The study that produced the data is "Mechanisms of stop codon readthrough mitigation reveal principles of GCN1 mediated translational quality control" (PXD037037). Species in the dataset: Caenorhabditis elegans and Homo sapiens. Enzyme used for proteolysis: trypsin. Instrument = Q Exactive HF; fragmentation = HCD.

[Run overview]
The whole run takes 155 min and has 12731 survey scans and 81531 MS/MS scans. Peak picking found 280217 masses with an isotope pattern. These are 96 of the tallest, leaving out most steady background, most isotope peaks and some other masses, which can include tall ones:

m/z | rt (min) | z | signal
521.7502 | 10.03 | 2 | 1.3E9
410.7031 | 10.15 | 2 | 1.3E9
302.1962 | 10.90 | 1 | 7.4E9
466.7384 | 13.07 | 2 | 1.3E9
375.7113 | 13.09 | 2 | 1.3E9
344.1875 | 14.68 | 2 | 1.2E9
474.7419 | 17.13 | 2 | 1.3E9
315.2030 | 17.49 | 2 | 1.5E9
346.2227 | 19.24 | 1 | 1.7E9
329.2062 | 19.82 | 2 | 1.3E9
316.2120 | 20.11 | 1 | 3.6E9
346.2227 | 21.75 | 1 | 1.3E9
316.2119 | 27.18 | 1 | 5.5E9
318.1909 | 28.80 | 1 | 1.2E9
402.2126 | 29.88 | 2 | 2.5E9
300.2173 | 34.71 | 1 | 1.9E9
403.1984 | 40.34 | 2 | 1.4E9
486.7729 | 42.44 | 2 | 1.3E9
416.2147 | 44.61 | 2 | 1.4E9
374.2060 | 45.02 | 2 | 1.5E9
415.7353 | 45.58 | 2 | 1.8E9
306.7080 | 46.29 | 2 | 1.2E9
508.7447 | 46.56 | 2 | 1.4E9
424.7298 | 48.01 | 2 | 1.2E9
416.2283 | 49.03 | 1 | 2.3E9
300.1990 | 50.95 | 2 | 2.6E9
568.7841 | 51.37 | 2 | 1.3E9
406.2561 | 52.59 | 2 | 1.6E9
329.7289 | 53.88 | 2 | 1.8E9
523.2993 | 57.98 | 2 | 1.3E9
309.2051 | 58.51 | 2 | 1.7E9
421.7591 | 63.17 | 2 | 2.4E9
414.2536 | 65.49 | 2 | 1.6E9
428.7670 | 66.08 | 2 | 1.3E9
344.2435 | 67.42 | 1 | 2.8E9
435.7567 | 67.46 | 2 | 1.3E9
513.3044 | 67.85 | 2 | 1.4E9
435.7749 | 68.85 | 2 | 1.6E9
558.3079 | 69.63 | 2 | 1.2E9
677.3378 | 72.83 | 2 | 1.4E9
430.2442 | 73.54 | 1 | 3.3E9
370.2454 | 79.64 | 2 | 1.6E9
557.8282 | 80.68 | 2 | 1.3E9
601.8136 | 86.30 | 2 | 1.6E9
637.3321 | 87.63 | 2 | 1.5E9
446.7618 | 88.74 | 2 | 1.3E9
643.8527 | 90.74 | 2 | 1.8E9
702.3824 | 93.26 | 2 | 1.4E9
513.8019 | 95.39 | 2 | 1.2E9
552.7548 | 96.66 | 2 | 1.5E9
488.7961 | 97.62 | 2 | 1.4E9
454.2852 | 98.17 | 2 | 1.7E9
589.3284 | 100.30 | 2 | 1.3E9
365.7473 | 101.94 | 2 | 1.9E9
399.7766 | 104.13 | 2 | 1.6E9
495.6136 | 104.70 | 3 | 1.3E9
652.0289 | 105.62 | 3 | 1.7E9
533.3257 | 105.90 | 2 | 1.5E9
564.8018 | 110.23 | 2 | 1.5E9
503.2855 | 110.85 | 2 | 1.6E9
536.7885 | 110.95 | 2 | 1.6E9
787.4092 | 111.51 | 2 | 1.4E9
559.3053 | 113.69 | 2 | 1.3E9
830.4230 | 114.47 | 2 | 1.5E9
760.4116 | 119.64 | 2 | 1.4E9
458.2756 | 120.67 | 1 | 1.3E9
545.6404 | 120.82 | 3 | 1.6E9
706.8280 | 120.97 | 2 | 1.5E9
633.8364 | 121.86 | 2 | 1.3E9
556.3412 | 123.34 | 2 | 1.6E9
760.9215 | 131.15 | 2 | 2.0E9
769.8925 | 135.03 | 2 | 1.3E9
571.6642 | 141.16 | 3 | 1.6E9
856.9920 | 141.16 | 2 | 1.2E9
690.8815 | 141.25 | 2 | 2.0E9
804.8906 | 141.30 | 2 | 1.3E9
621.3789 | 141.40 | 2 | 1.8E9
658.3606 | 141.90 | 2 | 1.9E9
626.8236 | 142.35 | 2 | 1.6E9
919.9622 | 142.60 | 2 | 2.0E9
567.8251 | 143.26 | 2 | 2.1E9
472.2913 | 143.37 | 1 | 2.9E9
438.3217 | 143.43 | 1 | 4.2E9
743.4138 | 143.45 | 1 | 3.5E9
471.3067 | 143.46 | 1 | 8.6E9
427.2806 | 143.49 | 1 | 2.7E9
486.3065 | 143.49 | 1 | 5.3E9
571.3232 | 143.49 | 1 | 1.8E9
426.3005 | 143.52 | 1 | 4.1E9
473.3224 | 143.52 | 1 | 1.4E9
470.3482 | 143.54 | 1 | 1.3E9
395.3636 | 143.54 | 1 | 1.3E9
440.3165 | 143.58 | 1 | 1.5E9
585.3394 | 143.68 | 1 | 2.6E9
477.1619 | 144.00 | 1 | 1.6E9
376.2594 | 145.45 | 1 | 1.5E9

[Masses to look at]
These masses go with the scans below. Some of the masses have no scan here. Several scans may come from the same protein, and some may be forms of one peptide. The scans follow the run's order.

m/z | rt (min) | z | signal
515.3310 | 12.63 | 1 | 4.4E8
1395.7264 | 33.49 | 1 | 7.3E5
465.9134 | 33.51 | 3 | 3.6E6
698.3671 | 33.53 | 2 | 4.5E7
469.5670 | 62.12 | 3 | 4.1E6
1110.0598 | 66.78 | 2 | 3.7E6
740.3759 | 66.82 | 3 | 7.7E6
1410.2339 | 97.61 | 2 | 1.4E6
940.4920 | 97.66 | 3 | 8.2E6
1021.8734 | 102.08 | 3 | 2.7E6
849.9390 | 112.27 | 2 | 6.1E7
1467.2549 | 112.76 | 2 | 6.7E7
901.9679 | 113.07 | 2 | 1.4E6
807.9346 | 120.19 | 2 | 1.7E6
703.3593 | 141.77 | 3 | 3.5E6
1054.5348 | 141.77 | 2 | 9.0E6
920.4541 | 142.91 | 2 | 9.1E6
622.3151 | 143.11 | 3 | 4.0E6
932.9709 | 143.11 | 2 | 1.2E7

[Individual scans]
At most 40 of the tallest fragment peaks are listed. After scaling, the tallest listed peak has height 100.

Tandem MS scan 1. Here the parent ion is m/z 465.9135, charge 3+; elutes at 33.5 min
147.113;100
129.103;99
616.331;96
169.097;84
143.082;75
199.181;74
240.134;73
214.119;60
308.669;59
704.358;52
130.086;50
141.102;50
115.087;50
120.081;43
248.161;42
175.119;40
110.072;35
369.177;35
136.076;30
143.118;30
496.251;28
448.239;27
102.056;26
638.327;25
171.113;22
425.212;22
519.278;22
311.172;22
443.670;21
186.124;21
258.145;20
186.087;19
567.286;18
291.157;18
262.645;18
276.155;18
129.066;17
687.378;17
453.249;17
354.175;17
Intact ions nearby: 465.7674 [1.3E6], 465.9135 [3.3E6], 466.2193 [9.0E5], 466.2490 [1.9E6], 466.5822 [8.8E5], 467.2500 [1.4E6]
Hits:
1) AAAAPAAGGAAPAAETK: 99%
Protein: Large ribosomal subunit protein P1 (rplp-1, P91913)
Annotation: 147.11 (y1 +K), 248.16 (y2 +T), 448.24 (y4 +AE), 519.28 (y5 +A), 616.33 (y6 +P), 308.67 (y6^2), 143.08 (b2 +AA), 214.12 (b3 +A), 453.25 (b6 +APA), 638.33 (b9 +AGG), 129.10 (y1-18), 130.09 (y1-17), 115.09 (a2), 186.12 (a3), 129.07 (internal-AG), 141.10 (internal-AP-28), 169.10 (internal-AP), 186.09 (internal-AGG), 240.13 (internal-AAP), 311.17 (internal-AAAP), 354.18 (internal-PAAGG), 369.18 (internal-PAAE), 425.21 (internal-PAAGGA), 102.06 (imm E)

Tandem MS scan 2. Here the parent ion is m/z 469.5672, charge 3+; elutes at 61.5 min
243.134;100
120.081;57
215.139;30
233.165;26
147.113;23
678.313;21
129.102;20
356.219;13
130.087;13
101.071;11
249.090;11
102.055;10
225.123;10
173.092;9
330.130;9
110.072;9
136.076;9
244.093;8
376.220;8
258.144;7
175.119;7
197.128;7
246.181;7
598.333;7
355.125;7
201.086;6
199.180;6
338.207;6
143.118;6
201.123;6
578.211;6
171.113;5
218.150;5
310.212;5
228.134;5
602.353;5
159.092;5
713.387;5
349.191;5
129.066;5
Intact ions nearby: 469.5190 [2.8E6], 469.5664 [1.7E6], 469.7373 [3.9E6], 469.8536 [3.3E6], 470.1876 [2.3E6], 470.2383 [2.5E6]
Hits:
1) M(+15.99)TAEEVQDQIVK: 90%
Protein: Small ribosomal subunit protein uS15 (rps-13, P51404)
Annotation: 147.11 (y1 +K), 246.18 (y2 +V), 602.35 (y5 +DQI), 249.09 (b2 +M(+15.99)T), 578.21 (b5 +AEE), 129.10 (y1-18), 130.09 (y1-17), 713.39 (y6-17), 101.07 (imm Q), 102.06 (imm E)

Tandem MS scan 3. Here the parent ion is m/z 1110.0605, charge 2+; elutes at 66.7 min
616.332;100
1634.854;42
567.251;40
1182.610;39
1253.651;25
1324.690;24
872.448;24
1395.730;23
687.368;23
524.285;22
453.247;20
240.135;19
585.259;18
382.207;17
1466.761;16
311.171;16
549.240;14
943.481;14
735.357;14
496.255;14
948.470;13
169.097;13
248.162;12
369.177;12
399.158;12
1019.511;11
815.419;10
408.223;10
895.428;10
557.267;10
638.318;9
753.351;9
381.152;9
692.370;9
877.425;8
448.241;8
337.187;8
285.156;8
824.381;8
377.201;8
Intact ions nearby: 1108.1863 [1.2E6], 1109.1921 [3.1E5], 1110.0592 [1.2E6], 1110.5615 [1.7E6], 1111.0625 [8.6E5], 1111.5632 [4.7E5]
Compared with scan 1, this peptide measures about 823.39 Da heavier. Shared peaks include scan 1's y2, y4 and y6.
Hits:
1) SGAGSGPAPAAAAAAPAAGGAAPAAETK: 98%
Protein: Large ribosomal subunit protein P1 (rplp-1, P91913)
Annotation: 248.16 (y2 +TK), 377.20 (y3 +E), 448.24 (y4 +A), 616.33 (y6 +PA), 687.37 (y7 +A), 815.42 (y9 +GA), 872.45 (y10 +G), 943.48 (y11 +A), 1182.61 (y14 +APA), 1253.65 (y15 +A), 1324.69 (y16 +A), 1395.73 (y17 +A), 1466.76 (y18 +A), 1634.85 (y20 +PA), 585.26 (b8), 753.35 (b10 +PA), 824.38 (b11 +A), 895.43 (b12 +A), 399.16 (b6-18), 567.25 (b8-18), 877.43 (b12-18), 557.27 (a8), 169.10 (internal-PA), 240.14 (internal-APA), 285.16 (internal-AAAA), 311.17 (internal-APAA), 337.19 (internal-PAPA), 369.18 (internal-PAAE), 382.21 (internal-PAAAA), 408.22 (internal-PAPAA), 453.25 (internal-PAAAAA)

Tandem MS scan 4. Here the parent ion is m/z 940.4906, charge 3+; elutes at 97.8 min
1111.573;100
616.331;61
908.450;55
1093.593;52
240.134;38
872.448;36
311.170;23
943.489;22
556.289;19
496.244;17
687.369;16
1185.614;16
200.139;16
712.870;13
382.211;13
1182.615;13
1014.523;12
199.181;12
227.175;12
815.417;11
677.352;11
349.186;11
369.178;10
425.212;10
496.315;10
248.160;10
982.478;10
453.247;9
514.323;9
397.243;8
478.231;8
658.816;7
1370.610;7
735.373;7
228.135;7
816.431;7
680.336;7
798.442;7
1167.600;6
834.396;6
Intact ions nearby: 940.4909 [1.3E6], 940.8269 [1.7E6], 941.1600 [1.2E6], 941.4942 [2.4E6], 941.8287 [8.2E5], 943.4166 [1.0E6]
Against scan 3, the neutral mass is about 600.34 Da heavier. Shared peaks include that scan's y2, y6, y7, y9, y10, y11 and y14. Moved by the same mass: that scan's b8 to 1185.61 (b14 here).
Hits:
1) LITSVSSGAGSGPAPAAAAAAPAAGGAAPAAETK: 90%
Protein: Large ribosomal subunit protein P1 (rplp-1, P91913)
Annotation: 248.16 (y2 +TK), 616.33 (y6), 687.37 (y7 +A), 815.42 (y9 +GA), 872.45 (y10 +G), 943.49 (y11 +A), 1014.52 (y12 +A), 1111.57 (y13 +P), 556.29 (y13^2), 1182.62 (y14 +A), 227.18 (b2 +LI), 514.32 (b5 +TSV), 1185.61 (b14), 397.24 (b4-18), 496.32 (b5-18), 798.44 (b9-18), 1167.60 (b14-18), 199.18 (a2), 240.13 (internal-APA), 311.17 (internal-APAA), 369.18 (internal-PAAE), 382.21 (internal-PAAAA), 425.21 (internal-PAAGGA), 453.25 (internal-PAAAAA)

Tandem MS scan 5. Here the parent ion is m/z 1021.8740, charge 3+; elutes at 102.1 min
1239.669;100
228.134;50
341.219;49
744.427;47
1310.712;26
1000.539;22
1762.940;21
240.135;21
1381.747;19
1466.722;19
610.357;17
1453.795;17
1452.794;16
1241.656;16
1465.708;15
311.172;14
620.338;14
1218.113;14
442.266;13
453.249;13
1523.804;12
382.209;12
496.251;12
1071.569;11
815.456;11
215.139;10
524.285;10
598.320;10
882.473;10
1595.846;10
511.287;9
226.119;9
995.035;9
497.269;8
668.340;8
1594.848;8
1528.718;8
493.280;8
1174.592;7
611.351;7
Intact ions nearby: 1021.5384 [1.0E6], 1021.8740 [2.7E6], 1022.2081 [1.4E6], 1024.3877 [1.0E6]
Hits:
1) NLITSVSSGAGSGPAPAAAAAAPAAGGAAPAAETKK isolated at M+2: 90%
Protein: Large ribosomal subunit protein P1 (rplp-1, P91913)
Annotation: 744.43 (y7), 815.46 (y8 +A), 1000.54 (y11 +GGA), 1071.57 (y12 +A), 1239.67 (y14 +PA), 620.34 (y14^2), 1310.71 (y15 +A), 1381.75 (y16 +A), 1452.79 (y17 +A), 1523.80 (y18 +A), 1594.85 (y19 +A), 1762.94 (y21 +PA), 228.13 (b2 +NL), 341.22 (b3 +I), 442.27 (b4 +T), 511.29 (b5-18), 610.36 (b6-18), 215.14 (internal-IT), 226.12 (internal-GPA), 240.14 (internal-APA), 311.17 (internal-APAA), 382.21 (internal-PAAAA), 453.25 (internal-PAAAAA), 598.32 (internal-PAAETK), 1453.80 (y17 13C), 1595.85 (y19 13C)

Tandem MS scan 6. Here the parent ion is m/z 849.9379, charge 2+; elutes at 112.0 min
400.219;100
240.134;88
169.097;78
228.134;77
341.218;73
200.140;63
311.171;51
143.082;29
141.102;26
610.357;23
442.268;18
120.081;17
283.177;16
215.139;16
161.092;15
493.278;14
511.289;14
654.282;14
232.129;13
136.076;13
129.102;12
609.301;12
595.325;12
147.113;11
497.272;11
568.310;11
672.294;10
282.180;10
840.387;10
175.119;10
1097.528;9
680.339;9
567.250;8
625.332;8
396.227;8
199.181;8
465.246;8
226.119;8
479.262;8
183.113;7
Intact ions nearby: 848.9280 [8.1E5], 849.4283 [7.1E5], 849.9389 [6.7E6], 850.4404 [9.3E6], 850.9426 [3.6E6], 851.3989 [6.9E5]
Hits:
1) NLITSVSSGAGSGPAPAAAA: 90%
Protein: Large ribosomal subunit protein P1 (rplp-1, P91913)
Annotation: 161.09 (y2 +AA), 232.13 (y3 +A), 400.22 (y5 +PA), 568.31 (y7 +PA), 625.33 (y8 +G), 228.13 (b2 +NL), 341.22 (b3 +I), 442.27 (b4 +T), 143.08 (y2-18), 511.29 (b5-18), 610.36 (b6-18), 200.14 (a2), 141.10 (internal-PA-28), 169.10 (internal-PA), 215.14 (internal-IT), 226.12 (internal-GPA), 240.13 (internal-APA), 311.17 (internal-APAA), 479.26 (internal-PAPAAA)

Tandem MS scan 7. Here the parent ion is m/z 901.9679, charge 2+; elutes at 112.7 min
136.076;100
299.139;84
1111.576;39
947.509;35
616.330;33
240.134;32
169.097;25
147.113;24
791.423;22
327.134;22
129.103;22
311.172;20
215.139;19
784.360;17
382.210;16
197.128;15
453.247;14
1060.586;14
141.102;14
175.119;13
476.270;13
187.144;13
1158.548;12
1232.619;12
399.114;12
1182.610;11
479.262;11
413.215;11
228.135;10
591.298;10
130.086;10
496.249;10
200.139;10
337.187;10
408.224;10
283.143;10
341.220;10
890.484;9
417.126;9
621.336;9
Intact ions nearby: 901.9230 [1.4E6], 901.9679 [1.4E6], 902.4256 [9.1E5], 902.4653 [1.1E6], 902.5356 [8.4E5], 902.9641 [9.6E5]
Relative to scan 1, this peptide measures about 407.20 Da heavier. The peaks in common include scan 1's y1 and y6. Moved by the same mass: scan 1's b3 to 621.34 (b8 here).
Hits:
1) PAPAAAAAAPAAGGAAPAAETK: 90%
Protein: Large ribosomal subunit protein P1 (rplp-1, P91913)
Annotation: 147.11 (y1 +K), 616.33 (y6), 1111.58 (y13), 1182.61 (y14 +A), 169.10 (b2 +PA), 337.19 (b4 +PA), 408.22 (b5 +A), 479.26 (b6 +A), 621.34 (b8 +AA), 129.10 (y1-18), 130.09 (y1-17), 141.10 (a2), 240.13 (internal-APA), 311.17 (internal-APAA), 382.21 (internal-PAAAA), 453.25 (internal-PAAAAA)

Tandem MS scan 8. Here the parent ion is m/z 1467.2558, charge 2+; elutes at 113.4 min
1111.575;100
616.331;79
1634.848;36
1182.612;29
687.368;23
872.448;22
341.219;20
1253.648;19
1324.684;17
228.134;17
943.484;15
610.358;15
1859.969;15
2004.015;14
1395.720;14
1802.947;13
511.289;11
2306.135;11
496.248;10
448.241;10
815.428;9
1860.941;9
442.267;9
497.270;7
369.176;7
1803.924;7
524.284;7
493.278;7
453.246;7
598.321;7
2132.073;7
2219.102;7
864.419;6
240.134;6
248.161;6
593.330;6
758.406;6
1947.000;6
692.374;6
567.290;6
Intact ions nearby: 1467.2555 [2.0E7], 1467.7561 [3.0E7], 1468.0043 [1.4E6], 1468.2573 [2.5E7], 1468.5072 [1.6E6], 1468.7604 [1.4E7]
Against scan 4, this peptide measures about 114.05 Da heavier. Recurring here: that scan's y2, y6, y7, y9, y10, y11, y13 and y14. Moved by the same mass: that scan's b2 to 341.22 (b3 here).
Hits:
1) NLITSVSSGAGSGPAPAAAAAAPAAGGAAPAAETK: 99%
Protein: Large ribosomal subunit protein P1 (rplp-1, P91913)
Annotation: 248.16 (y2 +TK), 448.24 (y4 +AE), 616.33 (y6 +PA), 687.37 (y7 +A), 758.41 (y8 +A), 815.43 (y9 +G), 872.45 (y10 +G), 943.48 (y11 +A), 1111.58 (y13 +PA), 1182.61 (y14 +A), 1253.65 (y15 +A), 1324.68 (y16 +A), 1395.72 (y17 +A), 1634.85 (y20 +PAA), 1802.95 (y22 +PA), 1859.97 (y23 +G), 1947.00 (y24 +S), 2004.02 (y25 +G), 2132.07 (y27 +GA), 2219.10 (y28 +S), 2306.14 (y29 +S), 228.13 (b2 +NL), 341.22 (b3 +I), 442.27 (b4 +T), 598.32 (y6-18), 511.29 (b5-18), 610.36 (b6-18), 240.13 (internal-APA), 369.18 (internal-PAAE), 453.25 (internal-PAAAAA)

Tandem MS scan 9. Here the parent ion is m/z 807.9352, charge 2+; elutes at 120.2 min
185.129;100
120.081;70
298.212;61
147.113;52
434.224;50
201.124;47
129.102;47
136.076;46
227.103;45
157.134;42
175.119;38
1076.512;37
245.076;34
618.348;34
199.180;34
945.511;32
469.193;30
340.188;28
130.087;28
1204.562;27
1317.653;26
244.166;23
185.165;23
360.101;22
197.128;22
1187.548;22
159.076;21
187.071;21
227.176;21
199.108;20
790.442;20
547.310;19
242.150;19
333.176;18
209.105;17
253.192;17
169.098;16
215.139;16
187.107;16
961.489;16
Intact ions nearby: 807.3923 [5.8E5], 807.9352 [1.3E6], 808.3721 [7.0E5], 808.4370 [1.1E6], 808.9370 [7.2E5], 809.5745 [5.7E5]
Hits:
1) ALILQDDEVAITGEK: 99%
Protein: Large ribosomal subunit protein P1 (rplp-1, P91913)
Annotation: 147.11 (y1 +K), 333.18 (y3 +GE), 434.22 (y4 +T), 547.31 (y5 +I), 618.35 (y6 +A), 961.49 (y9 +DEV), 1076.51 (y10 +D), 1204.56 (y11 +Q), 1317.65 (y12 +L), 185.13 (b2 +AL), 298.21 (b3 +I), 129.10 (y1-18), 130.09 (y1-17), 1187.55 (y11-17), 157.13 (a2), 159.08 (internal-TG), 187.07 (internal-GE), 197.13 (internal-IT-18), 199.18 (internal-LI-28), 215.14 (internal-IT), 227.18 (internal-LI), 242.15 (internal-LQ), 245.08 (internal-DE), 360.10 (internal-DDE)

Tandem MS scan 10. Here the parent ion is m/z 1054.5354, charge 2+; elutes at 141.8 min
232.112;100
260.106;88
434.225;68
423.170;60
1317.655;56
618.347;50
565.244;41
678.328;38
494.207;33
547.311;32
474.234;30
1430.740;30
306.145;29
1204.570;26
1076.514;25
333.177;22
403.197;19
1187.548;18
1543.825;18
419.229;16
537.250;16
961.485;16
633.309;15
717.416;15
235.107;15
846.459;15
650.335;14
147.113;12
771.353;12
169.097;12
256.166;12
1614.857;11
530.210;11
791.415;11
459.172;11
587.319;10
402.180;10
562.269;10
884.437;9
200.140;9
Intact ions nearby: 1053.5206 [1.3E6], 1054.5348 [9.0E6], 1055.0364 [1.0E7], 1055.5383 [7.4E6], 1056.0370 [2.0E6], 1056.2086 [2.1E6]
Against scan 9, this peptide measures about 493.20 Da heavier. Shared peaks include that scan's y3, y4, y5, y6, y9, y10, y11 and y12. Shifted by that mass: scan 9's b2 to 678.33 (b6 here), b3 to 791.42 (b7 here).
Hits:
1) C(+57.02)VYAALILQDDEVAITGEK: 99%
Protein: Large ribosomal subunit protein P1 (rplp-1, P91913)
Annotation: 147.11 (y1 +K), 333.18 (y3 +GE), 434.23 (y4 +T), 547.31 (y5 +I), 618.35 (y6 +A), 717.42 (y7 +V), 846.46 (y8 +E), 961.49 (y9 +D), 1076.51 (y10 +D), 1204.57 (y11 +Q), 1317.66 (y12 +L), 1430.74 (y13 +I), 1543.83 (y14 +L), 1614.86 (y15 +A), 260.11 (b2 +C(+57.02)V), 423.17 (b3 +Y), 494.21 (b4 +A), 565.24 (b5 +A), 678.33 (b6 +L), 791.42 (b7 +I), 1187.55 (y11-17), 232.11 (a2), 537.25 (a5), 650.34 (a6), 235.11 (internal-YA), 256.17 (internal-AAL), 306.15 (internal-YAA), 419.23 (internal-YAAL), 459.17 (internal-DDEV)

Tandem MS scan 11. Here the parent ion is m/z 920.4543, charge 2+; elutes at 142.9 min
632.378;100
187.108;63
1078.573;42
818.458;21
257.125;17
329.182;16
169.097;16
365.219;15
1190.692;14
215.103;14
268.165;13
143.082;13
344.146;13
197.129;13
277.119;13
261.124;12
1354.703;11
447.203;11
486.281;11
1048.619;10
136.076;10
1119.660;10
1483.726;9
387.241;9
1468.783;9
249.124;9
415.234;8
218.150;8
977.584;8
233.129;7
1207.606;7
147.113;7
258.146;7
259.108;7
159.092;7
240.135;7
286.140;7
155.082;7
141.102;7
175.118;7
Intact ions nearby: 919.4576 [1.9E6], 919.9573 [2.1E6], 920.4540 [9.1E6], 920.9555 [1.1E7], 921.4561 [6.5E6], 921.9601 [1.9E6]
Hits:
1) AAN(+0.98)VEFEPYWPGLFAK: 45%
2) AANVEFEPYWPGLFAK isolated at M+1: 15%
3) anything else: 40%
Protein: Large ribosomal subunit protein P1 (rplp-1, P91913), if the peptide is right
Annotation (top candidate): 147.11 (y1 +K), 218.15 (y2 +A), 365.22 (y3 +F), 632.38 (y6 +PGL), 818.46 (y7 +W), 1078.57 (y9 +PY), 1483.73 (y12 +EFE), 143.08 (b2 +AA), 155.08 (internal-PG), 187.11 (internal-N(+0.98)V-28), 215.10 (internal-N(+0.98)V), 233.13 (internal-PY-28), 249.12 (internal-EF-28), 259.11 (internal-EF-18), 261.12 (internal-PY), 268.17 (internal-PGL), 277.12 (internal-EF), 286.14 (internal-AN(+0.98)V), 344.15 (internal-N(+0.98)VE), 415.23 (internal-PGLF), 447.20 (internal-PYW), 136.08 (imm Y), 159.09 (imm W)

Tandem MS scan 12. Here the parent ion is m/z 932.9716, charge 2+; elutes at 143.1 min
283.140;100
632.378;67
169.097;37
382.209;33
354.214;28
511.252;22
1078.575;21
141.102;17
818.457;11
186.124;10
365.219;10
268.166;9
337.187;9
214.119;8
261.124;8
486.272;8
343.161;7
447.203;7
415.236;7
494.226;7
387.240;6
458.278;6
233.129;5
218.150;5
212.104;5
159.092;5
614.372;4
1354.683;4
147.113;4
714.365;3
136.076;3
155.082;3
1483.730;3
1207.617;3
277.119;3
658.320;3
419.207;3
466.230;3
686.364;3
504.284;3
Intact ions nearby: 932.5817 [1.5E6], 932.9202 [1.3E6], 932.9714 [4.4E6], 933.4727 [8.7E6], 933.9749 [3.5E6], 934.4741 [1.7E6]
Hits:
1) (+26.02)-AANVEFEPYWPGLFAK: 90%
Protein: Large ribosomal subunit protein P1 (rplp-1, P91913)
Annotation: 147.11 (y1 +K), 218.15 (y2 +A), 365.22 (y3 +F), 632.38 (y6 +PGL), 818.46 (y7 +W), 1078.58 (y9 +PY), 1207.62 (y10 +E), 1354.68 (y11 +F), 1483.73 (y12 +E), 169.10 (b2 +(+26.02)-AA), 283.14 (b3 +N), 382.21 (b4 +V), 511.25 (b5 +E), 658.32 (b6 +F), 494.23 (b5-17), 141.10 (a2), 354.21 (a4), 155.08 (internal-PG), 186.12 (internal-NV-28), 214.12 (internal-NV), 233.13 (internal-PY-28), 261.12 (internal-PY), 268.17 (internal-PGL), 277.12 (internal-EF), 343.16 (internal-NVE), 415.24 (internal-PGLF), 447.20 (internal-PYW), 486.27 (internal-PGLFA), 714.37 (internal-PYWPGL), 136.08 (imm Y), 159.09 (imm W)

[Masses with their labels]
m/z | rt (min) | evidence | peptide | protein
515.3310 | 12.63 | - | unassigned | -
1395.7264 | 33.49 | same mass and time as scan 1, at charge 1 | AAAAPAAGGAAPAAETK | rplp-1
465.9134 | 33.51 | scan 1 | AAAAPAAGGAAPAAETK | rplp-1
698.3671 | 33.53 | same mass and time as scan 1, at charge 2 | AAAAPAAGGAAPAAETK | rplp-1
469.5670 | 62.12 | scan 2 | M(+15.99)TAEEVQDQIVK | rps-13
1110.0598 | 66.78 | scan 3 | SGAGSGPAPAAAAAAPAAGGAAPAAETK | rplp-1
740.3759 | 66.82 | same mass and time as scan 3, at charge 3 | SGAGSGPAPAAAAAAPAAGGAAPAAETK | rplp-1
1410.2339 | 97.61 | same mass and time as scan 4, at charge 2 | LITSVSSGAGSGPAPAAAAAAPAAGGAAPAAETK | rplp-1
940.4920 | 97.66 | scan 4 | LITSVSSGAGSGPAPAAAAAAPAAGGAAPAAETK | rplp-1
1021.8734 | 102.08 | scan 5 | NLITSVSSGAGSGPAPAAAAAAPAAGGAAPAAETKK isolated at M+2 | rplp-1
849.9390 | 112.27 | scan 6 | NLITSVSSGAGSGPAPAAAA | rplp-1
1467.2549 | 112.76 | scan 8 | NLITSVSSGAGSGPAPAAAAAAPAAGGAAPAAETK | rplp-1
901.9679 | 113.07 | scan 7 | PAPAAAAAAPAAGGAAPAAETK | rplp-1
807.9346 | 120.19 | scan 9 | ALILQDDEVAITGEK | rplp-1
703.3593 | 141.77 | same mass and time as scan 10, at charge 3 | C(+57.02)VYAALILQDDEVAITGEK | rplp-1
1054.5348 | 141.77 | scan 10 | C(+57.02)VYAALILQDDEVAITGEK | rplp-1
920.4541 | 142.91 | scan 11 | AAN(+0.98)VEFEPYWPGLFAK (only a guess) | rplp-1, if the peptide is right
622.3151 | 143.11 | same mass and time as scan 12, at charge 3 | (+26.02)-AANVEFEPYWPGLFAK | rplp-1
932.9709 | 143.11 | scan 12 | (+26.02)-AANVEFEPYWPGLFAK | rplp-1

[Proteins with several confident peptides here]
- Scans 1, 3, 4, 5, 6, 7, 8, 9, 10 and 12: 10 peptides of Large ribosomal subunit protein P1 (rplp-1, P91913). These scans cover residues 9-27, 34-49 and 58-93 of its 111 residues. Scan 11 may belong here too.